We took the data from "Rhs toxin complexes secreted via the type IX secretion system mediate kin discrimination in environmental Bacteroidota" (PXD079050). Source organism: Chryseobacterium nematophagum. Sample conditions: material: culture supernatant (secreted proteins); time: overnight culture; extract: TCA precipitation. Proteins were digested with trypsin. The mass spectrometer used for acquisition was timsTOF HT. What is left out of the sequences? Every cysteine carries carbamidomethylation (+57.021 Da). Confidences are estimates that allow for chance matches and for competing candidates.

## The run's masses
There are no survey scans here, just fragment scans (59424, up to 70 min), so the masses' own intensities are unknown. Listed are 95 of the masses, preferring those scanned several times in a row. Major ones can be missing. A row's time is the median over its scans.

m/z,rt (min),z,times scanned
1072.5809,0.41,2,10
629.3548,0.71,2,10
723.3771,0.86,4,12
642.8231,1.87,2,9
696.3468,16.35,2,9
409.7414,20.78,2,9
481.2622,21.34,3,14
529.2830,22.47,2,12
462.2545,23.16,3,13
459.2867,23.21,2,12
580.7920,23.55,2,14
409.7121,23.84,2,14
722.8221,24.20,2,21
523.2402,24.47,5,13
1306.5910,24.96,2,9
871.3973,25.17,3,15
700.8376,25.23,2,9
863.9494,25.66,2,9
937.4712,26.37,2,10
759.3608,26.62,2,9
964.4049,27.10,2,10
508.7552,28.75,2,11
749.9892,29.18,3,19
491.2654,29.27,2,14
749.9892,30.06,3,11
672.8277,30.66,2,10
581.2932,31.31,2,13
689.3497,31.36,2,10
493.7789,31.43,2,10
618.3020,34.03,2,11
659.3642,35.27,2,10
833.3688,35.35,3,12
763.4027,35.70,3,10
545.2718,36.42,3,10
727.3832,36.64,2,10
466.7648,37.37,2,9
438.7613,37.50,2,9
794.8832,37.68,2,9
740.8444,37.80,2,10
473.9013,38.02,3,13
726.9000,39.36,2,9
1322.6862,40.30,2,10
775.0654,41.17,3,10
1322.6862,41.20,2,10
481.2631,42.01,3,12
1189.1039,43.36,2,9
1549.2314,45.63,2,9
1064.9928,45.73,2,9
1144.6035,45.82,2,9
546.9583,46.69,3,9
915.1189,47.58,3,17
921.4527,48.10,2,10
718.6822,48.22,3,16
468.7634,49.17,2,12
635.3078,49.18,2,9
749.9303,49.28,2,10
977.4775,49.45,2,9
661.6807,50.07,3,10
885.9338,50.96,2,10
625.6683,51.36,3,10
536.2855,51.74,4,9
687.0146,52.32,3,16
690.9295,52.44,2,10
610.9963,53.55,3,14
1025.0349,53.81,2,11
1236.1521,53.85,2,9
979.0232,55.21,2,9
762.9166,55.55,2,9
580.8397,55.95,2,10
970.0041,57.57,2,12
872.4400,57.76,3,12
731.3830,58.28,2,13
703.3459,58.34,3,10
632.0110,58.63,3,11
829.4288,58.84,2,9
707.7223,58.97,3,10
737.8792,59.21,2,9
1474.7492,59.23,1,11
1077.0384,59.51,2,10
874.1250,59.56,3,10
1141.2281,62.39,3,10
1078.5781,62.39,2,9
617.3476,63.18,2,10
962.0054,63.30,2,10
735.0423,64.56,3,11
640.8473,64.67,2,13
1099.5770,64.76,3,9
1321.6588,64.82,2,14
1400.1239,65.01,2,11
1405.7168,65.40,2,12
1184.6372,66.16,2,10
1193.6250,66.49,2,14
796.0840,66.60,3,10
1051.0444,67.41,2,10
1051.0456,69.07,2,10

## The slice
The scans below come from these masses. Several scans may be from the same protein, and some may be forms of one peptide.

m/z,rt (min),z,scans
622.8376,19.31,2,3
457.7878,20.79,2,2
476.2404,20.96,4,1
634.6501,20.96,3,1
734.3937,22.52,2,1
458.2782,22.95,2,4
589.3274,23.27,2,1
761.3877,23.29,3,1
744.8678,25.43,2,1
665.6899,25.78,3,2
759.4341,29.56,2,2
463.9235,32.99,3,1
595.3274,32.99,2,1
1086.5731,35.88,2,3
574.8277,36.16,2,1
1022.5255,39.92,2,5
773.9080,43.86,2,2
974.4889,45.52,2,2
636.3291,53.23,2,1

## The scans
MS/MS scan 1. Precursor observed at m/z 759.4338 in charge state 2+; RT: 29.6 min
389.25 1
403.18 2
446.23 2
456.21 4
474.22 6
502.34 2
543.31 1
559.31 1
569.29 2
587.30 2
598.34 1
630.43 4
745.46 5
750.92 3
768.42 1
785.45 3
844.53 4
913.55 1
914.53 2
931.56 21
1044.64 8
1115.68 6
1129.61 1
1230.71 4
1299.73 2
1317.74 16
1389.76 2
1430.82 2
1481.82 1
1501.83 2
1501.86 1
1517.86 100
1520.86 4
Rank 1: SLSDAISVDKLNKK
Reliability: 0.99
Protein: DUF4920 domain-containing protein (D1632_11780, A0A3M7L6D8)
Fragment ions:
389.25	y3
502.34	y4
630.43	y5
745.46	y6
844.53	y7
931.56	y8
1044.64	y9
1115.68	y10
1230.71	y11
1317.74	y12
1430.82	y13
403.18	b4
474.22	b5
587.30	b6
1129.61	b11
913.55	y8-H2O
914.53	y8-NH3
1299.73	y12-H2O
456.21	b5-H2O
569.29	b6-H2O
446.23	a5
559.31	a6
750.92	p-NH3(2+)
1517.86	p

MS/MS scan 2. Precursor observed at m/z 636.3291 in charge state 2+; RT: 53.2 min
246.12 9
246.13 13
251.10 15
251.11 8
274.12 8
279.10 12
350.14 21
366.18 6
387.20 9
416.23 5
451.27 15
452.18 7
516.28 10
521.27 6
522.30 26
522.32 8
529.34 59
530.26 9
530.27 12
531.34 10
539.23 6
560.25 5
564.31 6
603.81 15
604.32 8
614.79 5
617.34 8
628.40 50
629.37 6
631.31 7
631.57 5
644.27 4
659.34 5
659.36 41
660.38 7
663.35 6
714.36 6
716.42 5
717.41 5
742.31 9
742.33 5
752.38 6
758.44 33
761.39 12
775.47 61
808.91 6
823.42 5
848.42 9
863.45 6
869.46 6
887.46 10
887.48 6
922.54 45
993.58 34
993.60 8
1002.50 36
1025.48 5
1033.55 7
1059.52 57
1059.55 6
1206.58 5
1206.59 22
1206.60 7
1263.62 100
Rank 1: DYAFFVPTALK
Reliability: 0.90
Protein: DUF4920 domain-containing protein (D1632_11780, A0A3M7L6D8)
Fragment ions:
529.34	y5
628.40	y6
775.47	y7
922.54	y8
993.58	y9
279.10	b2
350.14	b3
644.27	b5
251.10	a2
366.18	int. AFF

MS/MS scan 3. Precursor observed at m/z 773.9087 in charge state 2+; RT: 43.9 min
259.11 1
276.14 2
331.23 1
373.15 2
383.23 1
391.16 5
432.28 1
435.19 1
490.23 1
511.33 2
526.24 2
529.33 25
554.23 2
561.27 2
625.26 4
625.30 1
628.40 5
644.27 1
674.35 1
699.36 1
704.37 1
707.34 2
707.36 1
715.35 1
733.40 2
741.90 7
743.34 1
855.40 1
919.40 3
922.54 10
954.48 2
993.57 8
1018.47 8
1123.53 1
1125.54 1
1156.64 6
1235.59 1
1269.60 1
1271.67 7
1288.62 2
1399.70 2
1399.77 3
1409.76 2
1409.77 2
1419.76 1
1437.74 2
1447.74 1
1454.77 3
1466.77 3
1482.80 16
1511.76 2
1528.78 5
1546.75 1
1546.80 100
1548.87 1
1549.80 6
Relative to scan 2, the neutral mass is about 275.16 Da heavier. Recurring here: that scan's y5, y6, y8 and y9.
Rank 1: M(ox)KDYAFFVPTALK
Reliability: 0.99
Protein: DUF4920 domain-containing protein (D1632_11780, A0A3M7L6D8)
Fragment ions:
331.23	y3
432.28	y4
529.33	y5
628.40	y6
922.54	y8
993.57	y9
1156.64	y10
1271.67	y11
1399.77	y12
276.14	b2
391.16	b3
554.23	b4
625.26	b5
919.40	b7
1018.47	b8
511.33	y5-H2O
259.11	b2-NH3
373.15	b3-H2O
490.23	b4-CH4SO
561.27	b5-CH4SO
855.40	b7-CH4SO
954.48	b8-CH4SO
1269.60	b11-H2O
526.24	a4
741.90	p-CH4SO(2+)
1546.80	p

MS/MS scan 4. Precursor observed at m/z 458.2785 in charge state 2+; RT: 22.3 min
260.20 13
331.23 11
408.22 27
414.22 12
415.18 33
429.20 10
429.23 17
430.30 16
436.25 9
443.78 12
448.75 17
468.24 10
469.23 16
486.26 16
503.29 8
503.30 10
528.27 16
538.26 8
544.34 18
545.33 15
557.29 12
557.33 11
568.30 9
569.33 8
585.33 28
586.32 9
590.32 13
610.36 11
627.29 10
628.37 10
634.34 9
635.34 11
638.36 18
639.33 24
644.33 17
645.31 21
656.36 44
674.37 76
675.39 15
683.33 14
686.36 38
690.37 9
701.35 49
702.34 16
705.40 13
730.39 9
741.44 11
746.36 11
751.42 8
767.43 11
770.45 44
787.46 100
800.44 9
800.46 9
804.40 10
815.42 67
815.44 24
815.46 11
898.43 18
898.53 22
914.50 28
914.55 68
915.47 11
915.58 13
Rank 1: KIEN(deam)VAIK
Reliability: 0.99
Protein: DUF4920 domain-containing protein (D1632_11780, A0A3M7L6D8)
Fragment ions:
260.20	y2
331.23	y3
430.30	y4
545.33	y5
674.37	y6
787.46	y7
486.26	b4
585.33	b5
656.36	b6
468.24	b4-H2O
469.23	b4-NH3
568.30	b5-NH3
638.36	b6-H2O
639.33	b6-NH3
557.33	a5
415.18	int. EN(deam)VA

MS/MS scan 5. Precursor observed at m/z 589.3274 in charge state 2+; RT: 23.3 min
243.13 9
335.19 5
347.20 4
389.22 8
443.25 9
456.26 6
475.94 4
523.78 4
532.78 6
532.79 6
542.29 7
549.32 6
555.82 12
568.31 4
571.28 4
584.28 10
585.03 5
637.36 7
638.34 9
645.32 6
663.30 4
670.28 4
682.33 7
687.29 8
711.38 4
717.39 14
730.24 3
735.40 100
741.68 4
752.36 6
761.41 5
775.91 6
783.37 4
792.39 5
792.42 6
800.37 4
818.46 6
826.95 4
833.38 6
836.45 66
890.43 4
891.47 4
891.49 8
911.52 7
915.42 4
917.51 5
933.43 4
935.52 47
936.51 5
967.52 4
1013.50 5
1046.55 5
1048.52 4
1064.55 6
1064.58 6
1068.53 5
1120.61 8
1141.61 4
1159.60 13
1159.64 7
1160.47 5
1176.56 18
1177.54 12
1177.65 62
Rank 1: LEVTPYKAEK
Reliability: 0.99
Protein: Uncharacterized protein (D1631_05225, A0A3M7TL34)
Fragment ions:
347.20	y3
735.40	y6
836.45	y7
935.52	y8
1064.55	y9
532.79	y9(2+)
243.13	b2
443.25	b4
717.39	y6-H2O
917.51	y8-H2O
1046.55	y9-H2O
523.78	y9-H2O(2+)
1177.65	p
389.22	int. PYK

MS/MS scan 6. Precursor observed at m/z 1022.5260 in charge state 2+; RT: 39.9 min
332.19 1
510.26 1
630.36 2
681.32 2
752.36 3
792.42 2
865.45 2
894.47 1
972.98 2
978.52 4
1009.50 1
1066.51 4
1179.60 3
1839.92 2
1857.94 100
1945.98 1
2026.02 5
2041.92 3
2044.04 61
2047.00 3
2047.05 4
Rank 1: VSPPEGNALIGDTYGAGIANK
Reliability: 0.99
Protein: DUF4920 domain-containing protein (D1632_11780, A0A3M7L6D8)
Fragment ions:
332.19	y3
630.36	y7
894.47	y9
1009.50	y10
1066.51	y11
1179.60	y12
1857.94	y19
972.98	y20(2+)
510.26	b5
681.32	b7
752.36	b8
865.45	b9
978.52	b10
1839.92	y19-H2O
2044.04	p

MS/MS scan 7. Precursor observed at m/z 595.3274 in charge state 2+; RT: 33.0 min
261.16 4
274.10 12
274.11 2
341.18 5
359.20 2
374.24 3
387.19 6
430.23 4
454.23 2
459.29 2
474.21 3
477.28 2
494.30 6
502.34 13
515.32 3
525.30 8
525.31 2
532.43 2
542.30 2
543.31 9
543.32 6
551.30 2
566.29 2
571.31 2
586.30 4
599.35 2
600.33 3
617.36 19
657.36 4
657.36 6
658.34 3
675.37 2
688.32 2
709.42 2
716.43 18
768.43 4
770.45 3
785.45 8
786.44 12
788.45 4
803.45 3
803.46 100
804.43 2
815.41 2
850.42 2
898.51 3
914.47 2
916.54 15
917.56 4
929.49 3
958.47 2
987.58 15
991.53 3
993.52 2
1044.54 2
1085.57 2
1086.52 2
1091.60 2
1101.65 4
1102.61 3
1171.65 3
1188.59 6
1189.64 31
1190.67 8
Rank 1: SDAISVDKLNK
Reliability: 0.99
Protein: DUF4920 domain-containing protein (D1632_11780, A0A3M7L6D8)
Fragment ions:
261.16	y2
374.24	y3
502.34	y4
617.36	y5
716.43	y6
803.46	y7
916.54	y8
987.58	y9
494.30	y9(2+)
1102.61	y10
274.10	b3
387.19	b4
474.21	b5
688.32	b7
929.49	b9
599.35	y5-H2O
600.33	y5-NH3
785.45	y7-H2O
786.44	y7-NH3
1085.57	y10-NH3
1189.64	p
430.23	int. SVDK

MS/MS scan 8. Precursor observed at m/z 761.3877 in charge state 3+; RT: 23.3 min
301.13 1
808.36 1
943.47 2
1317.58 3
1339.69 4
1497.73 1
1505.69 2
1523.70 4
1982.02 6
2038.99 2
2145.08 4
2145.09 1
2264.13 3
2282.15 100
Rank 1: HYAEDAKKPQSEIDAINQPK
Reliability: 0.90
Protein: DUF4920 domain-containing protein (D1632_11780, A0A3M7L6D8)
Fragment ions:
1339.69	y12
1982.02	y18
2145.08	y19
301.13	b2
943.47	b8
1497.73	b13
2038.99	b18
2282.15	p

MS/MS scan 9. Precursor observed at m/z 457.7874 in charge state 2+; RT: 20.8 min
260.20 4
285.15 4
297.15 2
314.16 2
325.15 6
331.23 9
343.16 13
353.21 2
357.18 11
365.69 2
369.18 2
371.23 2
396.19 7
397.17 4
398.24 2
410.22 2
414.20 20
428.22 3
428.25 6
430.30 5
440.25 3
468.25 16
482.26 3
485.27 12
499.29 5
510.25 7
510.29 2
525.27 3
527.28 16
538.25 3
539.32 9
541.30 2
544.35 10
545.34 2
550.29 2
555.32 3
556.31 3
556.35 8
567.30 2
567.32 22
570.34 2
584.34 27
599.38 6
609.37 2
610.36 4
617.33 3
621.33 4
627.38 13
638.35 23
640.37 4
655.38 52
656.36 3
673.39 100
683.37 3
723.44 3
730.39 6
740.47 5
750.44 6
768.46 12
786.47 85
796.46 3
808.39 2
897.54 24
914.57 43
Relative to scan 4, this peptide measures about 0.98 Da lighter. Shared peaks include that scan's y2, y3 and y4. Moved by the same mass: scan 4's b4 to 485.27, b5 to 584.34, b6 to 655.38, y5 to 544.35, y6 to 673.39.
Rank 1: KIENVAIK
Reliability: 0.99
Protein: DUF4920 domain-containing protein (D1632_11780, A0A3M7L6D8)
Fragment ions:
260.20	y2
331.23	y3
430.30	y4
544.35	y5
673.39	y6
786.47	y7
371.23	b3
485.27	b4
584.34	b5
655.38	b6
768.46	b7
656.36	y6-NH3
468.25	b4-NH3
567.32	b5-NH3
638.35	b6-NH3
556.35	a5
627.38	a6
740.47	a7
914.57	p
285.15	int. NVA
325.15	int. ENV-H2O
343.16	int. ENV
357.18	int. IEN
398.24	int. NVAI
414.20	int. ENVA

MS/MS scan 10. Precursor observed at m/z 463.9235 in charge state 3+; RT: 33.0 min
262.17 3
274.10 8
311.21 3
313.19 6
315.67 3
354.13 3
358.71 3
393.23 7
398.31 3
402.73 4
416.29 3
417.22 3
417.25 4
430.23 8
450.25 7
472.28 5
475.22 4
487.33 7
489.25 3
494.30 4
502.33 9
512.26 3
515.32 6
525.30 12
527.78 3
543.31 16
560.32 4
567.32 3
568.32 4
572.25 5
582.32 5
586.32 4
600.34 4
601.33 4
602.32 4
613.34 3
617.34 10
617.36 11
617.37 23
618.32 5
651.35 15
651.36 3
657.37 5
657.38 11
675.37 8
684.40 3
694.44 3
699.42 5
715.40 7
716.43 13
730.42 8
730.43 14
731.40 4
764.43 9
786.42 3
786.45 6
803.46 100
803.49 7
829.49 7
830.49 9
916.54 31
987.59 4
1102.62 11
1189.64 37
Compared with scan 1, the neutral mass is about 128.10 Da lighter. Shifted by that mass: that scan's y5 to 502.33 (y4 here), y6 to 617.36 (y5 here), y7 to 716.43 (y6 here), y8 to 803.46 (y7 here), y9 to 916.54 (y8 here).
Rank 1: SLSDAISVDKLNK
Reliability: 0.99
Protein: DUF4920 domain-containing protein (D1632_11780, A0A3M7L6D8)
Fragment ions:
502.33	y4
617.36	y5
716.43	y6
358.71	y6(2+)
803.46	y7
916.54	y8
987.59	y9
494.30	y9(2+)
1102.62	y10
1189.64	y11
600.34	y5-NH3
786.45	y7-NH3
393.23	y7-H2O(2+)
586.32	y11-H2O(2+)
274.10	int. SDA
430.23	int. SVDK

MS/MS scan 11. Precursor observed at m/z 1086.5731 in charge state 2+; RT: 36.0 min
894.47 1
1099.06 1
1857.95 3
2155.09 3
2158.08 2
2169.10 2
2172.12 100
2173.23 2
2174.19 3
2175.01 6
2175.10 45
Rank 1: KVSPPEGNALIGDTYGAGIANK
Reliability: 0.60
Other candidates: anything else - 0.40
Protein: DUF4920 domain-containing protein (D1632_11780, A0A3M7L6D8), if the peptide is right
Fragment ions:
894.47	y9
1857.95	y19
2172.12	p

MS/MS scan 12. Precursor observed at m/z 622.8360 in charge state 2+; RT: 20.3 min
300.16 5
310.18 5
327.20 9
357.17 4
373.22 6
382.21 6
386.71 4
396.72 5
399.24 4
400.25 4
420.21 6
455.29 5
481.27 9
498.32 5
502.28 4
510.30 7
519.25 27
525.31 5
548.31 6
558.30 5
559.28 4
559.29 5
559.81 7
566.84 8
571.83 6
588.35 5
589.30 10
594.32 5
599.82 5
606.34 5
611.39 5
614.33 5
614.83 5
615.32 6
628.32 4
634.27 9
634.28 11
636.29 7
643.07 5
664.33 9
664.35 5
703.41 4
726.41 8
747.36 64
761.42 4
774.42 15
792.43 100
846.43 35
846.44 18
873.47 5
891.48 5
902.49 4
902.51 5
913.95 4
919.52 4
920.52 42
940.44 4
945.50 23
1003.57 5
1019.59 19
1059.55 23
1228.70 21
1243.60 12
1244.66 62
Rank 1: GKNVVLDGSAER
Reliability: 0.99
Protein: DUF4920 domain-containing protein (D1632_11780, A0A3M7L6D8)
Fragment ions:
519.25	y5
634.28	y6
747.36	y7
846.43	y8
945.50	y9
1059.55	y10
594.32	y11(2+)
300.16	b3
399.24	b4
611.39	b6
726.41	b7
382.21	b4-NH3
481.27	b5-NH3
614.33	p-NH3(2+)
1244.66	p
614.83	p-NH3(2+) iso1

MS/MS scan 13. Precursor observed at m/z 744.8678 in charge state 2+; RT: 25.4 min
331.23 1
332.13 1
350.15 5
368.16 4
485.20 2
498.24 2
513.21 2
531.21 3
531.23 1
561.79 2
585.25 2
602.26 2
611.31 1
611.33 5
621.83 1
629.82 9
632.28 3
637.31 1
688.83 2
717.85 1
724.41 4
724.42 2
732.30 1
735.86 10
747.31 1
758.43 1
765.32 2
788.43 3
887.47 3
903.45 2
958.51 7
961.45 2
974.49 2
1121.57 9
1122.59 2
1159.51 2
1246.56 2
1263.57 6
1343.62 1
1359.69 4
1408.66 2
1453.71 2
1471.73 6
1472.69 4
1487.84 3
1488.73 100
Rank 1: ETHYAYILHGER
Reliability: 0.99
Protein: Oxidoreductase (D1632_16710, A0A3M7L910)
Fragment ions:
498.24	y4
611.33	y5
724.41	y6
887.47	y7
958.51	y8
1121.57	y9
629.82	y10(2+)
1359.69	y11
368.16	b3
531.21	b4
602.26	b5
765.32	b6
350.15	b3-H2O
513.21	b4-H2O
747.31	b6-H2O
735.86	p-H2O(2+)
1488.73	p

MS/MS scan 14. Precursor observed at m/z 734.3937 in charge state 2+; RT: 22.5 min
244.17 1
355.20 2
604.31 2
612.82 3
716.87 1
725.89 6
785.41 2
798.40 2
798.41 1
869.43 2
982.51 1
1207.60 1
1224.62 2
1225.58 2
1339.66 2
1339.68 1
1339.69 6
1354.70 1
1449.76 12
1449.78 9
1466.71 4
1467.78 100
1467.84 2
Rank 1: KPQSEIDAINQPK
Reliability: 0.99
Protein: DUF4920 domain-containing protein (D1632_11780, A0A3M7L6D8)
Fragment ions:
244.17	y2
785.41	y7
1339.69	y12
798.40	b7
869.43	b8
982.51	b9
1224.62	b11
612.82	b11(2+)
355.20	y3-NH3
1225.58	y11-NH3
1207.60	b11-NH3
604.31	b11-NH3(2+)
725.89	p-NH3(2+)
1467.78	p

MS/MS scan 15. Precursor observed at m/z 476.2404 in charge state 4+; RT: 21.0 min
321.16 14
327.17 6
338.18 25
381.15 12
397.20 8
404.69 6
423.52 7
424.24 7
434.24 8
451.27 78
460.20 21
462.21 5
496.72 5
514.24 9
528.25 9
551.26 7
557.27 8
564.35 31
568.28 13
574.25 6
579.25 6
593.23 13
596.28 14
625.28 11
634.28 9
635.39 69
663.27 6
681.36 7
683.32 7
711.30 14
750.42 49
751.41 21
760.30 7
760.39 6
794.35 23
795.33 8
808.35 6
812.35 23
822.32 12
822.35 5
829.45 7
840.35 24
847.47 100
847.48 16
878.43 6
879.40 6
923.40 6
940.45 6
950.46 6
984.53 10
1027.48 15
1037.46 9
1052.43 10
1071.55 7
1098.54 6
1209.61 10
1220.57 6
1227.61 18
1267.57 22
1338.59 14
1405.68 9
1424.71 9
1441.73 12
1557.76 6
Rank 1: SKEDSKENHPDAIIYR
Reliability: 0.99
Protein: Oxidoreductase (D1632_16710, A0A3M7L910)
Fragment ions:
338.18	y2
451.27	y3
564.35	y4
635.39	y5
750.42	y6
847.47	y7
984.53	y8
1227.61	y10
1557.76	y13
460.20	b4
528.25	b9(2+)
1267.57	b11
634.28	b11(2+)
1338.59	b12
321.16	y2-NH3
434.24	y3-NH3
829.45	y7-H2O
1209.61	y10-H2O
327.17	b3-H2O
1037.46	b9-H2O
625.28	b11-H2O(2+)
381.15	int. ENH

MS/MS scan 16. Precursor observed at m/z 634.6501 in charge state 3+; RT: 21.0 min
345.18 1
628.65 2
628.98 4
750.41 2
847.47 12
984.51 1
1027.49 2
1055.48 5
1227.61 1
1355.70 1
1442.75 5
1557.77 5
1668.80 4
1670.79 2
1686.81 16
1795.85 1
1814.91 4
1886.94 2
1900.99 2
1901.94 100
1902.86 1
Same neutral mass as scan 15, in a different charge state and at about the same time. Shared peaks include that scan's y6, y7, y8, y10 and y13.
Rank 1: SKEDSKENHPDAIIYR
Reliability: 0.99
Protein: Oxidoreductase (D1632_16710, A0A3M7L910)
Fragment ions:
750.41	y6
847.47	y7
984.51	y8
1227.61	y10
1355.70	y11
1442.75	y12
1557.77	y13
1686.81	y14
1814.91	y15
345.18	b3
1055.48	b9
1668.80	y14-H2O
1027.49	a9
628.65	p-H2O(3+)
628.98	p-NH3(3+)
1901.94	p

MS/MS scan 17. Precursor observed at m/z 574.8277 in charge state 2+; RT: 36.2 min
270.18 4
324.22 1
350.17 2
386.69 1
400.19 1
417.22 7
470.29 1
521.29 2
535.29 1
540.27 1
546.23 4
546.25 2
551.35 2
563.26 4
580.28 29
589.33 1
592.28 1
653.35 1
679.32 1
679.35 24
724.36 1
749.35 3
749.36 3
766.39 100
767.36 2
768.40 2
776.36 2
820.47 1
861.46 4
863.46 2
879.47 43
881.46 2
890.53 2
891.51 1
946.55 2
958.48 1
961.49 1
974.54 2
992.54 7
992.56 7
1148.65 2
Rank 1: GVLLSVYQNR
Reliability: 0.99
Protein: Oxidoreductase (D1632_16710, A0A3M7L910)
Fragment ions:
417.22	y3
580.28	y4
679.35	y5
766.39	y6
879.47	y7
992.56	y8
270.18	b3
470.29	b5
974.54	b9
563.26	y4-NH3
749.36	y6-NH3
861.46	y7-H2O
551.35	b6-H2O
1148.65	p
350.17	int. SVY

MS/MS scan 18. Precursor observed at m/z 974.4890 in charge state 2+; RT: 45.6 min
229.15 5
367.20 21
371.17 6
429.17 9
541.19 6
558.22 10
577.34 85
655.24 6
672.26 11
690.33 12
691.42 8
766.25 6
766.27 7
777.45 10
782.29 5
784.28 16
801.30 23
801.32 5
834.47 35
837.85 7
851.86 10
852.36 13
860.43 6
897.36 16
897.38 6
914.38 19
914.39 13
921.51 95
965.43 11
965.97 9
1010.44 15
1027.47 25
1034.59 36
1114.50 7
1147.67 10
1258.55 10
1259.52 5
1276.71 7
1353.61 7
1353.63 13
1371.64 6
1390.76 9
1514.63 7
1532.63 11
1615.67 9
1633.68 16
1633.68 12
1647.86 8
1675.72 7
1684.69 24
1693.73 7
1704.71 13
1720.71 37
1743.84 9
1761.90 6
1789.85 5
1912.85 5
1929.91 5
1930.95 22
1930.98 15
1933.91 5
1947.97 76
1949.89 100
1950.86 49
Rank 1: ADNQENELISGSLPIYGK
Reliability: 0.70
Other candidates: ADNQENELISGSLPLYGK - 0.30
The I/L forms fit the peaks equally well.
Protein: Oxidoreductase (D1632_16710, A0A3M7L910)
Fragment ions for the first candidate:
367.20	y3
577.34	y5
777.45	y7
834.47	y8
921.51	y9
1034.59	y10
1147.67	y11
1276.71	y12
1390.76	y13
1647.86	y15
1761.90	y16
429.17	b4
558.22	b5
672.26	b6
801.30	b7
914.39	b8
1027.47	b9
1114.50	b10
1258.55	b12
1371.64	b13
541.19	b5-NH3
784.28	b7-NH3
897.36	b8-NH3
1010.44	b9-NH3
1353.63	b13-H2O
965.97	p-NH3(2+)
1947.97	p

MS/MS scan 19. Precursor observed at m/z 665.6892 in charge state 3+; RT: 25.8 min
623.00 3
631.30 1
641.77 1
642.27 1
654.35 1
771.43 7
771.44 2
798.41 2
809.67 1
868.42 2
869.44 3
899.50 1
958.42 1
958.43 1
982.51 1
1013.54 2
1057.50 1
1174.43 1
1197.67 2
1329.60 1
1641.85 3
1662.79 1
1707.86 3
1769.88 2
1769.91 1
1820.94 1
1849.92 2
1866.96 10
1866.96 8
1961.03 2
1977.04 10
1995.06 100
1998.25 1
Relative to scan 14, the neutral mass is about 527.27 Da heavier. Recurring here: scan 14's b7, b8 and b9. Shifted by that mass: scan 14's y2 to 771.43 (y6 here), y12 to 1866.96 (y16 here).
Rank 1: KPQSEIDAINQPKEEIR
Reliability: 0.99
Protein: DUF4920 domain-containing protein (D1632_11780, A0A3M7L6D8)
Fragment ions:
771.43	y6
899.50	y7
1013.54	y8
1197.67	y10
1641.85	y14
1769.91	y15
1866.96	y16
798.41	b7
869.44	b8
982.51	b9
1707.86	b15
1820.94	b16
1849.92	y16-NH3
1995.06	p

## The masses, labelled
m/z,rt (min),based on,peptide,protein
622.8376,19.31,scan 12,GKNVVLDGSAER,DUF4920 domain-containing protein (A0A3M7L6D8)
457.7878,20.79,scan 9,KIENVAIK,DUF4920 domain-containing protein (A0A3M7L6D8)
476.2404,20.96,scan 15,SKEDSKENHPDAIIYR,Oxidoreductase (A0A3M7L910)
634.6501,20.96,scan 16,SKEDSKENHPDAIIYR,Oxidoreductase (A0A3M7L910)
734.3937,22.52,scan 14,KPQSEIDAINQPK,DUF4920 domain-containing protein (A0A3M7L6D8)
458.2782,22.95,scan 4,KIEN(deam)VAIK,DUF4920 domain-containing protein (A0A3M7L6D8)
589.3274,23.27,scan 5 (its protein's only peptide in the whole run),LEVTPYKAEK,Uncharacterized protein (A0A3M7TL34) (rests on one peptide)
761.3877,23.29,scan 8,HYAEDAKKPQSEIDAINQPK,DUF4920 domain-containing protein (A0A3M7L6D8)
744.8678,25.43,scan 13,ETHYAYILHGER,Oxidoreductase (A0A3M7L910)
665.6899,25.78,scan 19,KPQSEIDAINQPKEEIR,DUF4920 domain-containing protein (A0A3M7L6D8)
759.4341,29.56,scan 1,SLSDAISVDKLNKK,DUF4920 domain-containing protein (A0A3M7L6D8)
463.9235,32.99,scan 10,SLSDAISVDKLNK,DUF4920 domain-containing protein (A0A3M7L6D8)
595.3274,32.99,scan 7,SDAISVDKLNK,DUF4920 domain-containing protein (A0A3M7L6D8)
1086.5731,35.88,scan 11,KVSPPEGNALIGDTYGAGIANK (uncertain),"DUF4920 domain-containing protein (A0A3M7L6D8), if the peptide is right"
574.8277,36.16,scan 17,GVLLSVYQNR,Oxidoreductase (A0A3M7L910)
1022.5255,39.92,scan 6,VSPPEGNALIGDTYGAGIANK,DUF4920 domain-containing protein (A0A3M7L6D8)
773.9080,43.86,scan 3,M(ox)KDYAFFVPTALK,DUF4920 domain-containing protein (A0A3M7L6D8)
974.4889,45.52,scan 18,ADNQENELISGSLPIYGK (I or L uncertain),Oxidoreductase (A0A3M7L910)
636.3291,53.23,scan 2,DYAFFVPTALK,DUF4920 domain-containing protein (A0A3M7L6D8)

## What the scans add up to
- Scans 1, 2, 3, 4, 6, 7, 8, 9, 10, 12, 14 and 19: 11 peptides of DUF4920 domain-containing protein (D1632_11780, A0A3M7L6D8). These scans cover residues 28-62, 69-76, 104-128 and 138-161 of its 171 residues. Scan 11 may belong here too.
- Scans 13, 15, 16, 17 and 18: 4 peptides of Oxidoreductase (D1632_16710, A0A3M7L910). These scans cover residues 38-53, 114-123, 235-246 and 254-271 of its 352 residues.